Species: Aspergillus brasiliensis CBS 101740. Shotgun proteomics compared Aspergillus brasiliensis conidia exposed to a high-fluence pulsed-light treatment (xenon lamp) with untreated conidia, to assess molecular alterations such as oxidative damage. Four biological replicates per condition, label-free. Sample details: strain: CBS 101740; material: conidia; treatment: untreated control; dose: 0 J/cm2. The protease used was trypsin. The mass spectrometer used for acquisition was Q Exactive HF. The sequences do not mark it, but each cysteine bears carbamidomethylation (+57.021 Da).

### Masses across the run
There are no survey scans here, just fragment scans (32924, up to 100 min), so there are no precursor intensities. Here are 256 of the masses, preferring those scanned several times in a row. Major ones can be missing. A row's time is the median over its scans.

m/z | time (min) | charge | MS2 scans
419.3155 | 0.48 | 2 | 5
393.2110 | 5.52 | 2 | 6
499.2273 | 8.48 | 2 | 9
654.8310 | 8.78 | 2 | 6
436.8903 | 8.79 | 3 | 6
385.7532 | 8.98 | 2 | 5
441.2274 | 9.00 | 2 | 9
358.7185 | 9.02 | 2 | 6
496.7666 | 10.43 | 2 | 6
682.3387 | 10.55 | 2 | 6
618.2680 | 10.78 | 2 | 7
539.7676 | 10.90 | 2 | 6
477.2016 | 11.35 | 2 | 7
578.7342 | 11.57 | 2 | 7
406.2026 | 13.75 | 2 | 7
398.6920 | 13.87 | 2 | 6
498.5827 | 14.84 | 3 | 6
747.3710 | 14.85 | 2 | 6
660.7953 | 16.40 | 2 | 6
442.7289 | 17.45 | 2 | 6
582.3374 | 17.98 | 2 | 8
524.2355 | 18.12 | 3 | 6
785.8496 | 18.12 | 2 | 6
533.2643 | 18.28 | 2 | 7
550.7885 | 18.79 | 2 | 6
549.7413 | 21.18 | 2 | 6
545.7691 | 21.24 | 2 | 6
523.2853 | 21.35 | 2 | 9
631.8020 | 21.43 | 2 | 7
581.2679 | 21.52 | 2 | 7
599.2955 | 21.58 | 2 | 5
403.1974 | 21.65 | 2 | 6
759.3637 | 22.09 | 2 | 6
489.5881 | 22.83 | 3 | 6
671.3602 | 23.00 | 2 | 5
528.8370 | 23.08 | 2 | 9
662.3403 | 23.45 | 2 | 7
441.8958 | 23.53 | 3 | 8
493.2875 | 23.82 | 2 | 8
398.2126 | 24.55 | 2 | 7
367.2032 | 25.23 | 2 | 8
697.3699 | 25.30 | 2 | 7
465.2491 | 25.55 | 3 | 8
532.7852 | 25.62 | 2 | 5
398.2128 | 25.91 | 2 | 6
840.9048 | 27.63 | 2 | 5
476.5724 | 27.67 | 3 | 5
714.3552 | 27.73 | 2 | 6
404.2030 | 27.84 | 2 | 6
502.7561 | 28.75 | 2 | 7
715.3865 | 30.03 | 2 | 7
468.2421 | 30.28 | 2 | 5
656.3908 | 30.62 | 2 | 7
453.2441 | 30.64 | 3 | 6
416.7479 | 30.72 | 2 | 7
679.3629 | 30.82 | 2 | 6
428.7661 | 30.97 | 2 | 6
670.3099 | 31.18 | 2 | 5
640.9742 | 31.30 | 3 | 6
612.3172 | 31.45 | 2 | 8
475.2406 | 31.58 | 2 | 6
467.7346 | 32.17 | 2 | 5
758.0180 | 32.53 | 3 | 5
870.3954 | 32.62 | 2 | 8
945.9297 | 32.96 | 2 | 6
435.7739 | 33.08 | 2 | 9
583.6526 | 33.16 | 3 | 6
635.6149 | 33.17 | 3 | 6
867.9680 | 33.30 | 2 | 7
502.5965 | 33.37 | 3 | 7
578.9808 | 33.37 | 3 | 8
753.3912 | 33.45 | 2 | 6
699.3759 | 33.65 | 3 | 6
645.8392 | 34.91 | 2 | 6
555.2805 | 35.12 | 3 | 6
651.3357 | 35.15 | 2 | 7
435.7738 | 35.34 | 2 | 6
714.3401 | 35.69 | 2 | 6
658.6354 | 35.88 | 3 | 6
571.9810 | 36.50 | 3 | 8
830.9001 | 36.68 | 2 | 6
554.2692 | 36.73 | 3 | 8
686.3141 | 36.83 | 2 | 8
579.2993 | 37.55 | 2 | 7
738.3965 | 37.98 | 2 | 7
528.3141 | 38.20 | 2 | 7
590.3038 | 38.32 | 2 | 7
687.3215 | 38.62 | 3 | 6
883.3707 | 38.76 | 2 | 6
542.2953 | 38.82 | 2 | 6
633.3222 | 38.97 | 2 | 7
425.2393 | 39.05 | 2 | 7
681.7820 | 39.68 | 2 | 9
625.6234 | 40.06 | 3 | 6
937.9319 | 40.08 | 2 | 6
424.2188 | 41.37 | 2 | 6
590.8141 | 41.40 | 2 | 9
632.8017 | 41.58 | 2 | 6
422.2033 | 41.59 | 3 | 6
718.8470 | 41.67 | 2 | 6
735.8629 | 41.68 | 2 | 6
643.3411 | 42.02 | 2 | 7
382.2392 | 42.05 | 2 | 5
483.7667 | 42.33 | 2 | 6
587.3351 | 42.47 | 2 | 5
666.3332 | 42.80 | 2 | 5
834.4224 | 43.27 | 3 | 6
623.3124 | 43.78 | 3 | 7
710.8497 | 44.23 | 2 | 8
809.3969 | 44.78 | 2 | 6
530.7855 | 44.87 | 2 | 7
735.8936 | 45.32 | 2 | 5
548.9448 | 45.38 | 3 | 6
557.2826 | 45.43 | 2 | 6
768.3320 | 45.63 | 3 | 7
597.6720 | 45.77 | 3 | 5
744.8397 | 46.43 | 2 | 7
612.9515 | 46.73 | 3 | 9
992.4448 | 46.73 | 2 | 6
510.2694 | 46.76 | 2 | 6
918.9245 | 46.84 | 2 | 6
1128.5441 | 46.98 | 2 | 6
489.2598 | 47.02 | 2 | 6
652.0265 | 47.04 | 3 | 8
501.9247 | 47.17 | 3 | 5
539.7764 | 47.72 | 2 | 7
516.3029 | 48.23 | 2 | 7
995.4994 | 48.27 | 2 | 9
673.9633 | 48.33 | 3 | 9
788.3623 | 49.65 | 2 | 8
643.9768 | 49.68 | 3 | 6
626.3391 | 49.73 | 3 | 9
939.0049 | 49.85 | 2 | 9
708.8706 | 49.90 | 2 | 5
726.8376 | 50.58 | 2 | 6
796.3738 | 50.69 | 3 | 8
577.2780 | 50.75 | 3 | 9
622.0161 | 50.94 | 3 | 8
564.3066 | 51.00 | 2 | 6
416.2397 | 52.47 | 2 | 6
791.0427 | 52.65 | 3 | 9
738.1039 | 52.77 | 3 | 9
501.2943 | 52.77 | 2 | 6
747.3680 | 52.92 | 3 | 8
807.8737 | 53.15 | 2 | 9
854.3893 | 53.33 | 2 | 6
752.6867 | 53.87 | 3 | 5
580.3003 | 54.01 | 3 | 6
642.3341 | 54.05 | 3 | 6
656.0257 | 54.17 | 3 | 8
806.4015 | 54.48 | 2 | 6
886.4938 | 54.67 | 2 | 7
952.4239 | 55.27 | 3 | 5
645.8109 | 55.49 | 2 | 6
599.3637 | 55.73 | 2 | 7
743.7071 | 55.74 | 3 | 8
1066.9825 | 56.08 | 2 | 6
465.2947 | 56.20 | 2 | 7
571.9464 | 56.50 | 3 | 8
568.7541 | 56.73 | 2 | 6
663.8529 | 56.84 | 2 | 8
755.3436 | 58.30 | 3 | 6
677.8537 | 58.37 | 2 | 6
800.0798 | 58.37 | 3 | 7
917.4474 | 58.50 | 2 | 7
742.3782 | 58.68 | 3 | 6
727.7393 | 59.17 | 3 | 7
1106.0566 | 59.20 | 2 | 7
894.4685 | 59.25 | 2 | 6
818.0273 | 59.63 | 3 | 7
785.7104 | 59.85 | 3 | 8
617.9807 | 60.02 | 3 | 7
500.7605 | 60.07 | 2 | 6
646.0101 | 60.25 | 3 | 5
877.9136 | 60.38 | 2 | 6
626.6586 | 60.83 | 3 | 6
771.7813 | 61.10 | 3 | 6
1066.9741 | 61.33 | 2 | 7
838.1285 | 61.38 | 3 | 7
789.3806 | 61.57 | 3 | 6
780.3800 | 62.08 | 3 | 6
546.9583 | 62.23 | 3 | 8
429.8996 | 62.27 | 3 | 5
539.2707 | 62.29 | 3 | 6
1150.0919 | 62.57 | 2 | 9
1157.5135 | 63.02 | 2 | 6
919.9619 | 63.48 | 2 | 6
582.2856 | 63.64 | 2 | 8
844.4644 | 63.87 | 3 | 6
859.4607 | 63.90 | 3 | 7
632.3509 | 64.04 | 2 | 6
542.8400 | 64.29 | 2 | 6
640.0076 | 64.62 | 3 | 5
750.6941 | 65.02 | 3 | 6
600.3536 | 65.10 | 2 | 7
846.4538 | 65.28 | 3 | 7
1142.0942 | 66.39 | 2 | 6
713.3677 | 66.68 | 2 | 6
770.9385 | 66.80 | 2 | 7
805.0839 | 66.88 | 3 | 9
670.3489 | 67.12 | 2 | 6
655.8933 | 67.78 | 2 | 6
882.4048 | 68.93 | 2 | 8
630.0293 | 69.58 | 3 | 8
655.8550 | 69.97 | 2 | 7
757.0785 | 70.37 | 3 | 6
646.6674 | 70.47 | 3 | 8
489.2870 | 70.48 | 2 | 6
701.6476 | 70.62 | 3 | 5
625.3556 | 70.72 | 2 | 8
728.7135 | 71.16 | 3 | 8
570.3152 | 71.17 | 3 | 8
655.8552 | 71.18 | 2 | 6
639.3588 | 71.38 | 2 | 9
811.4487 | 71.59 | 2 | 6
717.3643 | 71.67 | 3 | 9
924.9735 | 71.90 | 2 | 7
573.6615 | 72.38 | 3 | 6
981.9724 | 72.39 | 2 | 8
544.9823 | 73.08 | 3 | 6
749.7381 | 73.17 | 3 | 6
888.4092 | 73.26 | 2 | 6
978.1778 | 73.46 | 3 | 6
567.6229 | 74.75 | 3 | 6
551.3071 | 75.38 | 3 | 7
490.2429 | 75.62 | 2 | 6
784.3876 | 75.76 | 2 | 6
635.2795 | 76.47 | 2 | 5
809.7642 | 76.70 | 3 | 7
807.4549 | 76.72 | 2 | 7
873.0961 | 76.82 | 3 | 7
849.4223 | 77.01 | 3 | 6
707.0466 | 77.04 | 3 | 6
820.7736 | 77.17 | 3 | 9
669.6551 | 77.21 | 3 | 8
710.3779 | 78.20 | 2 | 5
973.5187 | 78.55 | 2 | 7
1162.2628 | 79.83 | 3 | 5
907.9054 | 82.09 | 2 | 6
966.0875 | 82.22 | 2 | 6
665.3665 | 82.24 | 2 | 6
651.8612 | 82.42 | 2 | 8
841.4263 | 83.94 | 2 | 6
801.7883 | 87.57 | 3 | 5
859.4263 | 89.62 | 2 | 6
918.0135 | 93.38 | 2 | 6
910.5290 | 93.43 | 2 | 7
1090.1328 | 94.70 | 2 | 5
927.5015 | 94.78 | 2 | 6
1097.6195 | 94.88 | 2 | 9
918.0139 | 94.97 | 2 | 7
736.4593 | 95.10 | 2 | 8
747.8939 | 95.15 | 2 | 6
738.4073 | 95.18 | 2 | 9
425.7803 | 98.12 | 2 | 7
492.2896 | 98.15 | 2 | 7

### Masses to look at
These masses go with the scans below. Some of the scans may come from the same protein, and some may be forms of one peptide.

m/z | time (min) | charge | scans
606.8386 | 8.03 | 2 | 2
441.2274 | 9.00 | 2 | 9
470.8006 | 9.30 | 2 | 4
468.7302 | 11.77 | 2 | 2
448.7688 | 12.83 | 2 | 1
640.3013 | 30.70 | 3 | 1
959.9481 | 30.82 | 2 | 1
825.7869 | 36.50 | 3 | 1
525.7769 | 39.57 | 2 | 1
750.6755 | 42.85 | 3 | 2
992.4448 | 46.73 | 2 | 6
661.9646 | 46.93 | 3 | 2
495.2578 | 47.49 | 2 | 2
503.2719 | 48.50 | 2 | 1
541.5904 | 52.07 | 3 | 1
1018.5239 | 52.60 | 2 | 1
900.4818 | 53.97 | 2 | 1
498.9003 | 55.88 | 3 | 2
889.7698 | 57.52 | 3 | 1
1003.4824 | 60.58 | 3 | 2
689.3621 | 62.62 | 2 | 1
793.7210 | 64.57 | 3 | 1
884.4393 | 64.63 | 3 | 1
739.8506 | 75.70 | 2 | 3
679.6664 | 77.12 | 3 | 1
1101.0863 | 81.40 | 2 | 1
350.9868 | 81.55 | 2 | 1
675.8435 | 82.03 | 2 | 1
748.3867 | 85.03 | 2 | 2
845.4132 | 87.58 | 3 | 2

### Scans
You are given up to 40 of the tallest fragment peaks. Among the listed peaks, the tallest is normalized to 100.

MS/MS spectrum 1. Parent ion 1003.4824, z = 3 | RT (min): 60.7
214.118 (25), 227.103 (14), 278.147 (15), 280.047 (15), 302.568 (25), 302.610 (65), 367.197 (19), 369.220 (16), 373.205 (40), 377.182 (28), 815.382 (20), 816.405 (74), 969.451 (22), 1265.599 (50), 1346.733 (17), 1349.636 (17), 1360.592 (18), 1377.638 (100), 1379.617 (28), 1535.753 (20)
Fragment annotation: 373.205 [y3 +PEK], 969.451 [y9], 1265.599 [y12 +PAQ], 816.405 [y16^2], 214.118 [b2 +VN], 377.182 [b3 +Y], 1377.638 [b11], 1360.592 [b11-NH3], 1349.636 [a11], 227.103 [int PE], 367.197 [int PPTA]
Best candidate: VNYWPNRFDANPPTAPAQGGFATYPEK, 0.60

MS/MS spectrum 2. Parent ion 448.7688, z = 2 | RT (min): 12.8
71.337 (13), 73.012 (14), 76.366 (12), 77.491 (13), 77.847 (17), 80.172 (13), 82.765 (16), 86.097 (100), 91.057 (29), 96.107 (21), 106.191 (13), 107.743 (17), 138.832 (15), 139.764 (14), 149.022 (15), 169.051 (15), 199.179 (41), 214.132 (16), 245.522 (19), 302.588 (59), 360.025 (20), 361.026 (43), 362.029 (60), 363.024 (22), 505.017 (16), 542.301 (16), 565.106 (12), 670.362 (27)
Fragment annotation: 542.301 [y5], 670.362 [y6 +Q], 199.179 [a2], 86.097 [imm. L/I]
Best candidate: IIQNGPVR, 0.90

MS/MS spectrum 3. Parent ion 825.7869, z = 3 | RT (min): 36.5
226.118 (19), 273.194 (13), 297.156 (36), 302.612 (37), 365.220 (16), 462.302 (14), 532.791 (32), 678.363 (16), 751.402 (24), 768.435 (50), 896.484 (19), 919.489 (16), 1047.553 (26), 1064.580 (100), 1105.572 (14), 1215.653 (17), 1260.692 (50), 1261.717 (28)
Fragment annotation: 768.435 [y8], 896.484 [y10 +GA], 1064.580 [y12 +PA], 532.791 [y12^2], 1260.692 [y14 +PV], 751.402 [b8], 919.489 [b10 +PA], 1047.553 [b11 +Q], 1215.653 [b13 +PA], 226.118 [int PQ]
Best candidate: TGKPQPAAPAQPAPVPAGAPAGIASPR, 0.90

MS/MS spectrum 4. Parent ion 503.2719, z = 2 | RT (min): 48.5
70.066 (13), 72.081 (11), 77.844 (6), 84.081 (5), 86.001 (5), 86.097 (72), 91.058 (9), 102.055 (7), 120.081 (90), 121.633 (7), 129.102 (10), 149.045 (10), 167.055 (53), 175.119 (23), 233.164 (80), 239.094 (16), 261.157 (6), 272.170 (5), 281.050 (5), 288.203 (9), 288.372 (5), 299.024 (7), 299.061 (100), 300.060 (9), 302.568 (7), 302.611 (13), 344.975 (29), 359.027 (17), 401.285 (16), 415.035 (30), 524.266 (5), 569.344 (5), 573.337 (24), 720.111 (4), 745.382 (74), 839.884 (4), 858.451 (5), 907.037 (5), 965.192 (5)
Fragment annotation: 175.119 [y1 +R], 288.203 [y2 +I], 401.285 [y3 +I], 573.337 [y5 +GD], 745.382 [y7 +GD], 858.451 [y8 +I], 261.157 [b2 +FI], 233.164 [a2], 86.097 [imm. L/I], 120.081 [imm. F]
Best candidate: FIGDGDIIR, 0.90

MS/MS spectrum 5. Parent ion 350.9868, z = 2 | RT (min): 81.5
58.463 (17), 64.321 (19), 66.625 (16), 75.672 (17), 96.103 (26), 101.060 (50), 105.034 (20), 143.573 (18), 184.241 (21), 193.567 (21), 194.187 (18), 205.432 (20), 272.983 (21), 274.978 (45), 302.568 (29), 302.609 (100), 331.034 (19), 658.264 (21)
Fragment annotation: no ion series assigned
Best candidate: no peptide assigned

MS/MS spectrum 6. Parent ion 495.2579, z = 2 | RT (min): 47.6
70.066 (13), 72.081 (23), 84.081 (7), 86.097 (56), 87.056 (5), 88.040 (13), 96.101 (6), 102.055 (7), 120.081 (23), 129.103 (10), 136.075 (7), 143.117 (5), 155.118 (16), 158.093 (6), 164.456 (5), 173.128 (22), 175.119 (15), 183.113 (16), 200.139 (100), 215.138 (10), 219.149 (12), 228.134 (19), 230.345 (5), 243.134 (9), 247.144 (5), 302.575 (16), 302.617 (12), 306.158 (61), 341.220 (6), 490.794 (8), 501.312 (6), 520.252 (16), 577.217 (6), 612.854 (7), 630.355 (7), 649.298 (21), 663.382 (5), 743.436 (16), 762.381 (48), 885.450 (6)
Fragment annotation: 175.119 [y1 +R], 306.158 [y2 +M], 520.252 [y4 +VD], 649.298 [y5 +E], 762.381 [y6 +L], 228.134 [b2 +NI], 341.220 [b3 +L], 158.093 [y1-NH3], 87.056 [a1], 200.139 [a2], 215.138 [int LE-CO], 243.134 [int LE], 72.081 [imm. V], 86.097 [imm. L/I], 88.040 [imm. D], 102.055 [imm. E]
Best candidate: NILEVDMR, 0.99

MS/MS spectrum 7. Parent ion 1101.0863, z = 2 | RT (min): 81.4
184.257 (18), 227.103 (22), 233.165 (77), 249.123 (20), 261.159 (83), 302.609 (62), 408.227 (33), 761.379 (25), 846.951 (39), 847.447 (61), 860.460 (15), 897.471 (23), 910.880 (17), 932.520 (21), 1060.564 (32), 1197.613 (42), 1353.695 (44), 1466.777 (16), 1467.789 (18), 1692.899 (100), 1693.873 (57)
Fragment annotation: 761.379 [y6], 860.460 [y7 +V], 1060.564 [y9 +SL], 1197.613 [y10 +H], 1353.695 [y12 +GV], 1466.777 [y13 +L], 1692.899 [y15 +PE], 846.951 [y15^2], 897.471 [y16^2 +T], 261.159 [b2 +FI], 408.227 [b3 +F], 233.165 [a2], 227.103 [int PE], 249.123 [int FT], 847.447 [y15^2 iso1], 1467.789 [y13 iso1]
Best candidate: FIFTPELGVHSLVWDEALK, 0.99

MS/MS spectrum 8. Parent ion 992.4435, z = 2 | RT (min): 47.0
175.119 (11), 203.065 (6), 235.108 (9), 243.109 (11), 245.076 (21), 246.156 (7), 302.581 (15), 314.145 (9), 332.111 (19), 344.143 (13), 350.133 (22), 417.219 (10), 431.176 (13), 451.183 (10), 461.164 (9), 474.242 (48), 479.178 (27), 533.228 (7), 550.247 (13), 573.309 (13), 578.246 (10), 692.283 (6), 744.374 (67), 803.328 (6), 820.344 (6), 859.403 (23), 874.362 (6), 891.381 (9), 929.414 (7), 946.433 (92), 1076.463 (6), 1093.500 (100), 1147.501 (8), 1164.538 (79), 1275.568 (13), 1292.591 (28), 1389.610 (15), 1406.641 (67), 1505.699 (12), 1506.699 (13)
Fragment annotation: 175.119 [y1 +R], 246.156 [y2 +A], 417.219 [y4 +GN], 474.242 [y5 +G], 573.309 [y6 +V], 744.374 [y8 +GN], 859.403 [y9 +D], 946.433 [y10 +S], 1093.500 [y11 +F], 1164.538 [y12 +A], 1292.591 [y13 +Q], 1406.641 [y14 +N], 1505.699 [y15 +V], 235.108 [b2 +FS], 350.133 [b3 +D], 479.178 [b4 +E], 578.246 [b5 +V], 692.283 [b6 +N], 820.344 [b7 +Q], 891.381 [b8 +A], 929.414 [y10-NH3], 1076.463 [y11-NH3], 1147.501 [y12-NH3], 1275.568 [y13-NH3], 1389.610 [y14-NH3], 461.164 [b4-H2O], 803.328 [b7-NH3], 874.362 [b8-NH3], 451.183 [a4], 550.247 [a5], 203.065 [int SD], 243.109 [int NQ], 245.076 [int DE], 314.145 [int NQA], 332.111 [int SDE], 344.143 [int DEV], 431.176 [int SDEV], 1506.699 [y15 iso1]
Best candidate: FSDEVNQAFSDGNVGGNAR, 0.99

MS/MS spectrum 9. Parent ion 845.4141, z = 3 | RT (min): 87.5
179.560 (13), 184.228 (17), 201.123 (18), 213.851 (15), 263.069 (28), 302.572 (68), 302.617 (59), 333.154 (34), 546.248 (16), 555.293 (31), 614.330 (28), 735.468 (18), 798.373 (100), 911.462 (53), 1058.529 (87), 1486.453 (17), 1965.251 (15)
Fragment annotation: 555.293 [y5], 798.373 [y8 +GGE], 911.462 [y9 +L], 1058.529 [y10 +F], 333.154 [b3 +QGF], 614.330 [b6 +PAI], 263.069 [int M[Oxidation]D]
Best candidate: QGFPAITDTGIM[Oxidation]DIFLGGEGFGFK, 0.90

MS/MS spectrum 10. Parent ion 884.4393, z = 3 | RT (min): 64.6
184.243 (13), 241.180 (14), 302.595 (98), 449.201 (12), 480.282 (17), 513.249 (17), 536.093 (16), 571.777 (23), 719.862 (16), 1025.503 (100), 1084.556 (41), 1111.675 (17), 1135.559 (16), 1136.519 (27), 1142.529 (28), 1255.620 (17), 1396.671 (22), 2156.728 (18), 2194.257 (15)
Fragment annotation: 480.282 [y4], 1025.503 [y9], 513.249 [y9^2], 1396.671 [y13], 1142.529 [b10], 571.777 [b10^2], 1255.620 [b11 +L], 1135.559 [y10-H2O], 1136.519 [y10-NH3], 449.201 [b8-H2O^2]
Best candidate: QDDLARDTVQLSGVQPMTTDYGIK, 0.60

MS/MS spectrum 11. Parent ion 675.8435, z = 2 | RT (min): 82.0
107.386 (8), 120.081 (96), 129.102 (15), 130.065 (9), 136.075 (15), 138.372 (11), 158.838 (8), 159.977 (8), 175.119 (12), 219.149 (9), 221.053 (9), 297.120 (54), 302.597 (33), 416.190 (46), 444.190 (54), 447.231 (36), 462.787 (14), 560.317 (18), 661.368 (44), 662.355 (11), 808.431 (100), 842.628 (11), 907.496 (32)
Fragment annotation: 175.119 [y1 +R], 447.231 [y4 +GSQ], 560.317 [y5 +I], 661.368 [y6 +T], 808.431 [y7 +F], 907.496 [y8 +V], 297.120 [b3 +[Gln->pyro-Glu]-QNA], 444.190 [b4 +F], 120.081 [imm. F]
Best candidate: [Gln->pyro-Glu]-QNAFVFTIGSQR, 0.99

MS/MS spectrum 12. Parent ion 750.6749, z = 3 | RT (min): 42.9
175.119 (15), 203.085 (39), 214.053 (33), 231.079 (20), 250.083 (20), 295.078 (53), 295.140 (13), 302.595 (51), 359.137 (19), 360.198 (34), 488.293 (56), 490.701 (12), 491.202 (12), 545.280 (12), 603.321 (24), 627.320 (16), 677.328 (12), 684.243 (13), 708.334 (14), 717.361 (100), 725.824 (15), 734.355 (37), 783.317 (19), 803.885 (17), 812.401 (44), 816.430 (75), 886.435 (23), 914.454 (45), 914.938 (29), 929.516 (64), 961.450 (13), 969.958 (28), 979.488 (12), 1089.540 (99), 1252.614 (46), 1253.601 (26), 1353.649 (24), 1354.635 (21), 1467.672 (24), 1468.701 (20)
Fragment annotation: 175.119 [y1 +R], 360.198 [y3 +GQ], 488.293 [y4 +K], 603.321 [y5 +D], 717.361 [y6 +N], 816.430 [y7 +V], 929.516 [y8 +L], 1089.540 [y9 +C], 545.280 [y9^2], 1252.614 [y10 +Y], 1353.649 [y11 +T], 677.328 [y11^2], 1467.672 [y12 +N], 734.355 [y12^2], 812.401 [y14^2 +GV], 914.454 [y16^2 +GF], 295.078 [b2 +M[Oxidation]M[Oxidation]], 684.243 [b6], 783.317 [b7 +V], 803.885 [y14-NH3^2], 969.958 [y17-NH3^2], 231.079 [b2-CH4SO], 359.137 [b3-CH4SO]
Best candidate: M[Oxidation]M[Oxidation]QGFGVNTYCLVNDKGQR, 0.99

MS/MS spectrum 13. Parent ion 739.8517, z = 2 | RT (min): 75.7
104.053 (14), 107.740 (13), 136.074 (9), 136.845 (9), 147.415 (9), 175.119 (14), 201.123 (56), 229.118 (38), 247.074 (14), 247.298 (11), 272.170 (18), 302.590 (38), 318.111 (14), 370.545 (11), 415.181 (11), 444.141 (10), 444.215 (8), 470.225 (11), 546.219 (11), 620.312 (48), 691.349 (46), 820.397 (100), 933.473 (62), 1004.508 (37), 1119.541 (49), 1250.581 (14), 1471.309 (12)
Fragment annotation: 175.119 [y1 +R], 272.170 [y2 +P], 620.312 [y5 +GQY], 691.349 [y6 +A], 820.397 [y7 +E], 933.473 [y8 +I], 1004.508 [y9 +A], 1119.541 [y10 +D], 1250.581 [y11 +M], 229.118 [b2 +DL], 546.219 [b5 +MDA], 201.123 [a2], 247.074 [int MD], 318.111 [int MDA], 104.053 [imm. M], 136.074 [imm. Y]
Best candidate: DLMDAIEAGQYPR, 0.99

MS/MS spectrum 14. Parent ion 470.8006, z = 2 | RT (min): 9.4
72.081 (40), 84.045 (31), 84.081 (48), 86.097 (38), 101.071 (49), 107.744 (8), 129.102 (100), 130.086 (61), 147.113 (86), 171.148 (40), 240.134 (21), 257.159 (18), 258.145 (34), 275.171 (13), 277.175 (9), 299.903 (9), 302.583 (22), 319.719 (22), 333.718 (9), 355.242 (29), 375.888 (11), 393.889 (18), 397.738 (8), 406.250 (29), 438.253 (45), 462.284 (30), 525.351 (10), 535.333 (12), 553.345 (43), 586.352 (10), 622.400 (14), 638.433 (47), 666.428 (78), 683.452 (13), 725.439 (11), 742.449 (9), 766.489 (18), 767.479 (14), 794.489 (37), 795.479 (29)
Fragment annotation: 147.113 [y1 +K], 275.171 [y2 +Q], 586.352 [y5 +PTL], 742.449 [y6 +R], 355.242 [b3 +VVR], 553.345 [b5 +PT], 277.175 [b5^2], 666.428 [b6 +L], 333.718 [b6^2], 794.489 [b7 +Q], 129.102 [y1-H2O], 130.086 [y1-NH3], 257.159 [y2-H2O], 258.145 [y2-NH3], 725.439 [y6-NH3], 535.333 [b5-H2O], 171.148 [a2], 525.351 [a5], 638.433 [a6], 766.489 [a7], 462.284 [precursor-NH3^2], 72.081 [imm. V], 84.045 [imm. Q-NH3], 84.081 [imm. K-NH3], 86.097 [imm. L/I], 101.071 [imm. Q]
Best candidate: VVRPTLQK, 0.98

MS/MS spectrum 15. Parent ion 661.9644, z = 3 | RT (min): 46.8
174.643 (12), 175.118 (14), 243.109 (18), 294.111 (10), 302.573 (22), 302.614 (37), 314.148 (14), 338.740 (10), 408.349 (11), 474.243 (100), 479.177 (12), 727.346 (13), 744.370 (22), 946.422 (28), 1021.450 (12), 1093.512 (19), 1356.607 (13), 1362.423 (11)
Same neutral mass as scan 8, at another charge and at about the same time. The peaks in common include scan 8's b4, y1, y5, y8, y10 and y11.
Fragment annotation: 175.118 [y1 +R], 474.243 [y5], 744.370 [y8 +GNV], 946.422 [y10 +SD], 1093.512 [y11 +F], 479.177 [b4], 727.346 [y8-NH3], 243.109 [int NQ], 314.148 [int NQA]
Best candidate: FSDEVNQAFSDGNVGGNAR, 0.90

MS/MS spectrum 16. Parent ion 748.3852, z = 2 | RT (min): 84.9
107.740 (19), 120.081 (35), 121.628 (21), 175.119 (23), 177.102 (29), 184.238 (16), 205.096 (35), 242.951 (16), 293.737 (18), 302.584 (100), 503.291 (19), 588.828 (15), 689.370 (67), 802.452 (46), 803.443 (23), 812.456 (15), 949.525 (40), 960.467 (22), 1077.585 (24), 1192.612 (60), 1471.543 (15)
Fragment annotation: 175.119 [y1 +R], 503.291 [y4 +QIS], 689.370 [y5 +W], 802.452 [y6 +I], 949.525 [y7 +F], 1077.585 [y8 +Q], 1192.612 [y9 +D], 205.096 [b2 +GF], 177.102 [a2], 120.081 [imm. F]
Best candidate: GFVDQFIWQISR, 0.99

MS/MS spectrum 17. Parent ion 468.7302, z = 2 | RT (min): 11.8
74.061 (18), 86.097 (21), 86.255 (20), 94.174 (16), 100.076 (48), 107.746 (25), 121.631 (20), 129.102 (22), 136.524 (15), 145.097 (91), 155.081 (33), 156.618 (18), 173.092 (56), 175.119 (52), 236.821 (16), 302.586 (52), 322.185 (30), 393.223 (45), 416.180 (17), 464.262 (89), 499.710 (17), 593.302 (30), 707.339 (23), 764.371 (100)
Fragment annotation: 175.119 [y1 +R], 322.185 [y2 +F], 393.223 [y3 +A], 464.262 [y4 +A], 593.302 [y5 +E], 707.339 [y6 +N], 764.371 [y7 +G], 173.092 [b2 +AT], 155.081 [b2-H2O], 145.097 [a2], 74.061 [imm. T]
Best candidate: ATGNEAAFR, 0.99

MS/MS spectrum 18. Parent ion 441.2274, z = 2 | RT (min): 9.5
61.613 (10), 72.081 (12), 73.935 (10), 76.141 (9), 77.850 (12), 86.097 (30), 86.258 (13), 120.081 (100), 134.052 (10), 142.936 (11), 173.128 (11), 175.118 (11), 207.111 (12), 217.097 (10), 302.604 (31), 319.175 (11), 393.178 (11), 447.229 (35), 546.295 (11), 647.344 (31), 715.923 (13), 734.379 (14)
Fragment annotation: 175.118 [y1 +R], 319.175 [y3 +GS], 447.229 [y4 +Q], 546.295 [y5 +V], 647.344 [y6 +T], 734.379 [y7 +S], 217.097 [b2-H2O], 207.111 [a2], 72.081 [imm. V], 120.081 [imm. F]
Best candidate: FSTVQGSR, 0.99

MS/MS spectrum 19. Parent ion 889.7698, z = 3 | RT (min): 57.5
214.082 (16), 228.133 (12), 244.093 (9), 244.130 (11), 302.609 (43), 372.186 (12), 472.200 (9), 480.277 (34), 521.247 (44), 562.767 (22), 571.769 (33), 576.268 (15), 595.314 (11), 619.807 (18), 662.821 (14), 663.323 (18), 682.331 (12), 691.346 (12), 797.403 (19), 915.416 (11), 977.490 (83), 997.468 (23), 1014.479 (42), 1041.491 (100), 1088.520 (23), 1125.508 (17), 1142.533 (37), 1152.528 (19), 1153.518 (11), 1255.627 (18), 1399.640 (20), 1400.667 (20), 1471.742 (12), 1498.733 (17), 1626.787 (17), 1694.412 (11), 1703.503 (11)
Fragment annotation: 480.277 [y4], 595.314 [y5 +D], 797.403 [y7 +TT], 1041.491 [y9 +PM[Oxidation]], 521.247 [y9^2], 663.323 [y12^2 +GVQ], 244.093 [b2 +QD], 472.200 [b4 +DL], 915.416 [b8], 1014.479 [b9 +V], 1142.533 [b10 +Q], 571.769 [b10^2], 1255.627 [b11 +L], 1498.733 [b14 +SGV], 1626.787 [b15 +Q], 977.490 [y9-CH4SO], 1152.528 [y10-NH3], 576.268 [y10-H2O^2], 997.468 [b9-NH3], 1125.508 [b10-NH3], 562.767 [b10-H2O^2], 619.807 [b11-NH3^2], 662.821 [b12-H2O^2], 691.346 [b13-H2O^2], 228.133 [int VQ], 244.130 [int SGV], 372.186 [int SGVQ]
Best candidate: QDDLARDTVQLSGVQPM[Oxidation]TTDYGIK, 0.99

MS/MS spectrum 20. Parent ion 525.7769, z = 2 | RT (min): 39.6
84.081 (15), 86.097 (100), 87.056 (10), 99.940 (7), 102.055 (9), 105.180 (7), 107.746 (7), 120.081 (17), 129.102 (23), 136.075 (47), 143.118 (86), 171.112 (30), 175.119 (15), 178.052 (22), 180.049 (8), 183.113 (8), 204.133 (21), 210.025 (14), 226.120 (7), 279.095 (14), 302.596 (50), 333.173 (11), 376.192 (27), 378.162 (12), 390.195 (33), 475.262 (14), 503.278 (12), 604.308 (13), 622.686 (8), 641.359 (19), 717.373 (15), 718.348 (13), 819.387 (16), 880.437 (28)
Fragment annotation: 204.133 [y2 +GK], 333.173 [y3 +E], 390.195 [y4 +G], 503.278 [y5 +I], 717.373 [y7 +DV], 880.437 [y8 +Y], 171.112 [b2 +AV], 129.102 [y1-H2O], 143.118 [a2], 279.095 [int YD], 378.162 [int VYD], 84.081 [imm. K-NH3], 86.097 [imm. L/I], 102.055 [imm. E], 136.075 [imm. Y]
Best candidate: AVYDVIGEGK, 0.99
Likely interfering peptide: NKGIDIITNEVSNR (3+), giving 175.119 [y1], 376.192 [y3], 475.262 [y4], 641.359 [b6], 718.348 [y6], 819.387 [y7]

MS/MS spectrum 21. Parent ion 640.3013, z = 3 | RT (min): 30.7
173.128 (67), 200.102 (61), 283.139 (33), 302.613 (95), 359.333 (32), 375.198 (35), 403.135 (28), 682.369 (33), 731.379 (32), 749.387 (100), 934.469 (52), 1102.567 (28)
Fragment annotation: 749.387 [y6], 375.198 [y6^2], 934.469 [y8 +NA], 1102.567 [y10 +PA], 200.102 [b2 +AQ], 731.379 [y6-H2O], 283.139 [int PAN]
Best candidate: AQEASSQDPANAPNIYSR, 0.60

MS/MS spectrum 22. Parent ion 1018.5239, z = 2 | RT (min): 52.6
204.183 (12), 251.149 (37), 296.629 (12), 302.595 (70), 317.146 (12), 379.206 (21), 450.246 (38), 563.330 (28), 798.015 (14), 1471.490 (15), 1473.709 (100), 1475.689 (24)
Fragment annotation: 1473.709 [y14], 251.149 [b2 +LH], 379.206 [b3 +Q], 450.246 [b4 +A], 563.330 [b5 +I]
Best candidate: LHQAIPDLSSAGVLNDTER, 0.60

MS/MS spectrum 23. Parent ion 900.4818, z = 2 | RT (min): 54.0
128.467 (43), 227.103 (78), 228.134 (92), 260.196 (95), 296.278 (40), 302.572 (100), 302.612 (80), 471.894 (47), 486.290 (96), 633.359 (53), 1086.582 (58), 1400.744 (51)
Fragment annotation: 260.196 [y2 +IK], 486.290 [y4 +PE], 633.359 [y5 +F], 1400.744 [y12], 228.134 [b2 +VQ], 227.103 [int PE]
Best candidate: VQTATTLHDSLFPEIK, 0.90

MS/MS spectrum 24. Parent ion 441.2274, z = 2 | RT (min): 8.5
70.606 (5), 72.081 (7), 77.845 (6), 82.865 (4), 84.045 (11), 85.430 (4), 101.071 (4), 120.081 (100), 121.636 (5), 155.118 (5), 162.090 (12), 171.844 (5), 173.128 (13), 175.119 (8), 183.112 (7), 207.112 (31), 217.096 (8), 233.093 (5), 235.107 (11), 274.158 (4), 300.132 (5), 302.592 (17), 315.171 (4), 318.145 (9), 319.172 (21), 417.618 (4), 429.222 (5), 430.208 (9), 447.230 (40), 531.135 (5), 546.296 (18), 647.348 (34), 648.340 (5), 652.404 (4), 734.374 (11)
Same precursor as scan 18. Recurring here: scan 18's y1, y3, y4, y5, y6 and y7.
Fragment annotation: 175.119 [y1 +R], 319.172 [y3 +GS], 447.230 [y4 +Q], 546.296 [y5 +V], 647.348 [y6 +T], 734.374 [y7 +S], 235.107 [b2 +FS], 429.222 [y4-H2O], 430.208 [y4-NH3], 315.171 [y6-H2O^2], 217.096 [b2-H2O], 318.145 [b3-H2O], 207.112 [a2], 72.081 [imm. V], 84.045 [imm. Q-NH3], 101.071 [imm. Q], 120.081 [imm. F]
Best candidate: FSTVQGSR, 0.99

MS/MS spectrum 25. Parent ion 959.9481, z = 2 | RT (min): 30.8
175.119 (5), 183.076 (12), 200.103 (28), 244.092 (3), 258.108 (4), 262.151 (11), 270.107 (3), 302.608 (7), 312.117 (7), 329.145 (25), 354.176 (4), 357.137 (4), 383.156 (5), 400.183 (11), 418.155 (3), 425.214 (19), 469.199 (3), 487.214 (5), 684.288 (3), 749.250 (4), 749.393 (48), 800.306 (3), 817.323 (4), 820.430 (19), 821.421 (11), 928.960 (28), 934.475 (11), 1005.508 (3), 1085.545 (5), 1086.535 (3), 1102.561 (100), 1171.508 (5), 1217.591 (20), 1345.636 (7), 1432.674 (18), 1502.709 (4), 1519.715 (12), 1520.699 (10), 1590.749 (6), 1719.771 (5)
Fragment annotation: 175.119 [y1 +R], 262.151 [y2 +S], 425.214 [y3 +Y], 749.393 [y6 +PNI], 820.430 [y7 +A], 934.475 [y8 +N], 1005.508 [y9 +A], 1102.561 [y10 +P], 1217.591 [y11 +D], 1345.636 [y12 +Q], 1432.674 [y13 +S], 1519.715 [y14 +S], 1590.749 [y15 +A], 200.103 [b2 +AQ], 329.145 [b3 +E], 400.183 [b4 +A], 487.214 [b5 +S], 817.323 [b8 +SQD], 1085.545 [y10-NH3], 183.076 [b2-NH3], 312.117 [b3-NH3], 383.156 [b4-NH3], 469.199 [b5-H2O], 684.288 [b7-H2O], 800.306 [b8-NH3], 244.092 [int QD], 258.108 [int QE], 354.176 [int PANA], 418.155 [int SSQD]
Best candidate: AQEASSQDPANAPNIYSR, 0.99

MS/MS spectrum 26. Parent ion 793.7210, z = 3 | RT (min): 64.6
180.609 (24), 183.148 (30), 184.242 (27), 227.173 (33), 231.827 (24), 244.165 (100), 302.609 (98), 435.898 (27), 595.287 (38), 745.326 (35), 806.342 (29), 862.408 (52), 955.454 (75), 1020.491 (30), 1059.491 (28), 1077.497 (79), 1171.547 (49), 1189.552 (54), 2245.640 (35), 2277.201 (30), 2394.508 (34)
Fragment annotation: 244.165 [y2 +PK], 862.408 [y8], 1020.491 [y10 +SA], 1077.497 [y11 +G], 745.326 [b6], 955.454 [b8 +PI], 1189.552 [b10 +FS], 595.287 [b10^2], 1059.491 [y11-H2O], 1171.547 [b10-H2O]
Best candidate: GERWESPIFSIGSASESSDIPK, 0.90

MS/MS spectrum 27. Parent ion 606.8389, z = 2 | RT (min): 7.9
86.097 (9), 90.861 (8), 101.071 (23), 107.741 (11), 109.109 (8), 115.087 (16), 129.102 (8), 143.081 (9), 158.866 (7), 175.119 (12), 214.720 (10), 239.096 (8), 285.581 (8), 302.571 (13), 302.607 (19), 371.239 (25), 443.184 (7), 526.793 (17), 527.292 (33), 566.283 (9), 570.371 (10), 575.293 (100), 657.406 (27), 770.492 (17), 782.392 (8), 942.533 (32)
Fragment annotation: 175.119 [y1 +R], 371.239 [y3 +PV], 570.371 [y5 +AK], 657.406 [y6 +S], 770.492 [y7 +L], 942.533 [y9 +GD], 143.081 [b2 +AA], 443.184 [b5 +QGD], 526.793 [y10-H2O^2], 527.292 [y10-NH3^2], 115.087 [a2], 86.097 [imm. L/I], 101.071 [imm. Q]
Best candidate: AAQGDLSAKPVR, 0.99

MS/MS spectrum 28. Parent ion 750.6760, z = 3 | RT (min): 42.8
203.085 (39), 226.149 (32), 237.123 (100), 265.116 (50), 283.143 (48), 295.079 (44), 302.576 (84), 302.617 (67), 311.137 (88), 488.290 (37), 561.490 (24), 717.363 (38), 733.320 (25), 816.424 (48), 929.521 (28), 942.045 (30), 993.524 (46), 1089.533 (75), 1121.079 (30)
The same precursor as scan 12 and at about the same time. Recurring here: scan 12's b2, y4, y6, y7, y8 and y9.
Fragment annotation: 488.290 [y4], 717.363 [y6 +ND], 816.424 [y7 +V], 929.521 [y8 +L], 1089.533 [y9 +C], 295.079 [b2 +M[Oxidation]M[Oxidation]]
Best candidate: M[Oxidation]M[Oxidation]QGFGVNTYCLVNDKGQR, 0.90

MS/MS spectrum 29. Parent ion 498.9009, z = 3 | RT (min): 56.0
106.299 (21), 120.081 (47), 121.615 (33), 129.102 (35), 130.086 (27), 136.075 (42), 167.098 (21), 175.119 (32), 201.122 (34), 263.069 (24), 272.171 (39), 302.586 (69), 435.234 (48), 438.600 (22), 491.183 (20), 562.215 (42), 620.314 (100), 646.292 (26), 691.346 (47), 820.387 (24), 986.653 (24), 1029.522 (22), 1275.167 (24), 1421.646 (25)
Relative to scan 13, this peptide measures about 15.99 Da heavier. The peaks in common include that scan's y1, y2, y5, y6 and y7. Shifted by that mass: that scan's b5 to 562.215.
Fragment annotation: 175.119 [y1 +R], 272.171 [y2 +P], 435.234 [y3 +Y], 620.314 [y5 +GQ], 691.346 [y6 +A], 820.387 [y7 +E], 491.183 [b4], 562.215 [b5 +A], 201.122 [a2], 263.069 [int M[Oxidation]D], 136.075 [imm. Y]
Best candidate: DLM[Oxidation]DAIEAGQYPR, 0.98

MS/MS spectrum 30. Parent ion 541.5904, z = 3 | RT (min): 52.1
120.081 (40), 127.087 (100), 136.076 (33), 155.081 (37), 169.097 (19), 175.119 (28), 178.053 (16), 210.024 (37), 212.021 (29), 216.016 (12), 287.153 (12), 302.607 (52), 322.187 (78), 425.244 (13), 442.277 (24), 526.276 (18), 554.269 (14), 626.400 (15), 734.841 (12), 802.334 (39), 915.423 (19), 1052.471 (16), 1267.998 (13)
Fragment annotation: 175.119 [y1 +R], 322.187 [y2 +F], 802.334 [y6], 915.423 [y7 +I], 1052.471 [y8 +H], 734.841 [y12^2], 155.081 [b2 +GP], 127.087 [a2], 169.097 [int PA], 554.269 [int PAFTH], 120.081 [imm. F], 136.076 [imm. Y]
Best candidate: GPPAFTHISYDDFR, 0.90

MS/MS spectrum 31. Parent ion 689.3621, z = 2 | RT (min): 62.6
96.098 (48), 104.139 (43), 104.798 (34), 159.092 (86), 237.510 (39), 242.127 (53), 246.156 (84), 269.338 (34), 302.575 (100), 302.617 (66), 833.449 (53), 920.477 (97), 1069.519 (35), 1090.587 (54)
Fragment annotation: 246.156 [y2 +AR], 833.449 [y7], 920.477 [y8 +S], 1090.587 [y10 +GI], 159.092 [imm. W]
Best candidate: WTGISPLYVDAR, 0.90

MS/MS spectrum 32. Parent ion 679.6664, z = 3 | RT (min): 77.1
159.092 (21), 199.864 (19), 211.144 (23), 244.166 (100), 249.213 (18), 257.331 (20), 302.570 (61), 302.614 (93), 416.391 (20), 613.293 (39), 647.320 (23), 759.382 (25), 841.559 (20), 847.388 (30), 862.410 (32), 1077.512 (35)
Compared with scan 26, this peptide measures about 342.16 Da lighter. Shared peaks include that scan's y2, y8 and y11. Moved by the same mass: scan 26's b8 to 613.293 (b5 here), b10 to 847.388 (b7 here).
Fragment annotation: 244.166 [y2 +PK], 862.410 [y8], 1077.512 [y11 +GSA], 613.293 [b5], 847.388 [b7 +FS], 211.144 [int PI], 159.092 [imm. W]
Best candidate: WESPIFSIGSASESSDIPK, 0.90

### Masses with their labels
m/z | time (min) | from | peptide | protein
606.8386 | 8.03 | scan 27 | AAQGDLSAKPVR | Hyaluronan/mRNA-binding protein domain-containing protein (A0A1L9UWQ5)
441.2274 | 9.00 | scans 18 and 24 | FSTVQGSR | Catalase (A0A1L9UYS1)
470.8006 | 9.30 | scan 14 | VVRPTLQK | Uncharacterized protein (A0A1L9USW0)
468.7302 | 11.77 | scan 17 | ATGNEAAFR | Hyaluronan/mRNA-binding protein domain-containing protein (A0A1L9UWQ5)
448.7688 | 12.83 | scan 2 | IIQNGPVR | Uncharacterized protein (A0A1L9V2R8)
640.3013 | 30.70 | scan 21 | AQEASSQDPANAPNIYSR (uncertain) | Uncharacterized protein (A0A1L9USW0), if the peptide is right
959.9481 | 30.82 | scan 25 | AQEASSQDPANAPNIYSR | Uncharacterized protein (A0A1L9USW0)
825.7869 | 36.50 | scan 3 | TGKPQPAAPAQPAPVPAGAPAGIASPR | Uncharacterized protein (A0A1L9V2R8)
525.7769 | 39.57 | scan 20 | AVYDVIGEGK | Isocitrate dehydrogenase [NAD] subunit 1, mitochondrial (A0A1L9UGJ5)
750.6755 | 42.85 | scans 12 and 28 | M[Oxidation]M[Oxidation]QGFGVNTYCLVNDKGQR | Catalase (A0A1L9UYS1)
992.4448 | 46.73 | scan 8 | FSDEVNQAFSDGNVGGNAR | Uncharacterized protein (A0A1L9USW0)
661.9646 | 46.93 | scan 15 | FSDEVNQAFSDGNVGGNAR | Uncharacterized protein (A0A1L9USW0)
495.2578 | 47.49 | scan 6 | NILEVDMR | Hyaluronan/mRNA-binding protein domain-containing protein (A0A1L9UWQ5)
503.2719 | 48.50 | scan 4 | FIGDGDIIR | Dolichyl-phosphate-mannose--protein mannosyltransferase (A0A1L9UN27)
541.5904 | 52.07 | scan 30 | GPPAFTHISYDDFR | FAD/NAD(P)-binding domain-containing protein (A0A1L9UDZ1)
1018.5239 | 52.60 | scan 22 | LHQAIPDLSSAGVLNDTER (uncertain) | Catalase (A0A1L9UYS1), if the peptide is right
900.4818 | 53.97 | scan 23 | VQTATTLHDSLFPEIK | Uncharacterized protein (A0A1L9USW0)
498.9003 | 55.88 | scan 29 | DLM[Oxidation]DAIEAGQYPR | Catalase (A0A1L9UYS1)
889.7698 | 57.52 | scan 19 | QDDLARDTVQLSGVQPM[Oxidation]TTDYGIK | Catalase (A0A1L9UYS1)
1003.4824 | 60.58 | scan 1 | VNYWPNRFDANPPTAPAQGGFATYPEK (uncertain) | Catalase (A0A1L9UYS1), if the peptide is right
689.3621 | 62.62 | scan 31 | WTGISPLYVDAR | Pentafunctional AROM polypeptide (A0A1L9UP61)
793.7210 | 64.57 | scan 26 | GERWESPIFSIGSASESSDIPK | Uncharacterized protein (A0A1L9USW0)
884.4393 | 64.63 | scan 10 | QDDLARDTVQLSGVQPMTTDYGIK (uncertain) | Catalase (A0A1L9UYS1), if the peptide is right
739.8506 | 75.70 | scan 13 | DLMDAIEAGQYPR | Catalase (A0A1L9UYS1)
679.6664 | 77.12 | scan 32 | WESPIFSIGSASESSDIPK | Uncharacterized protein (A0A1L9USW0)
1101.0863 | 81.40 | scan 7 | FIFTPELGVHSLVWDEALK | Catalase (A0A1L9UYS1)
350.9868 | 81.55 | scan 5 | unknown | -
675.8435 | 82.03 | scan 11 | [Gln->pyro-Glu]-QNAFVFTIGSQR | Catalase (A0A1L9UYS1)
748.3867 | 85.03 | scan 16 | GFVDQFIWQISR | Catalase (A0A1L9UYS1)
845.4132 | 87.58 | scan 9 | QGFPAITDTGIM[Oxidation]DIFLGGEGFGFK | Uncharacterized protein (A0A1L9USW0)

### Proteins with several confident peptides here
- Scans 2 and 3: 2 peptides of Uncharacterized protein (ASPBRDRAFT_256920, A0A1L9V2R8). These scans cover residues 40-47 and 414-440 of its 703 residues.
- Scans 6, 17 and 27: 3 peptides of Hyaluronan/mRNA-binding protein domain-containing protein (ASPBRDRAFT_51804, A0A1L9UWQ5). These scans cover residues 64-72, 179-190 and 235-242 of its 300 residues.
- Scans 7, 11, 12, 13, 16, 18, 19, 24, 28 and 29: 7 peptides of Catalase (ASPBRDRAFT_35995, A0A1L9UYS1). These scans cover residues 12-35, 117-124, 219-237, 242-260, 272-284, 569-580 and 695-706 of its 723 residues. Scans 1, 10 and 22 may belong here too.
- Scans 8, 9, 14, 15, 23, 25, 26 and 32: 7 peptides of Uncharacterized protein (ASPBRDRAFT_119451, A0A1L9USW0). These scans cover residues 576-599, 649-656, 683-700, 726-741, 760-781 and 876-894 of its 909 residues. Scan 21 may belong here too.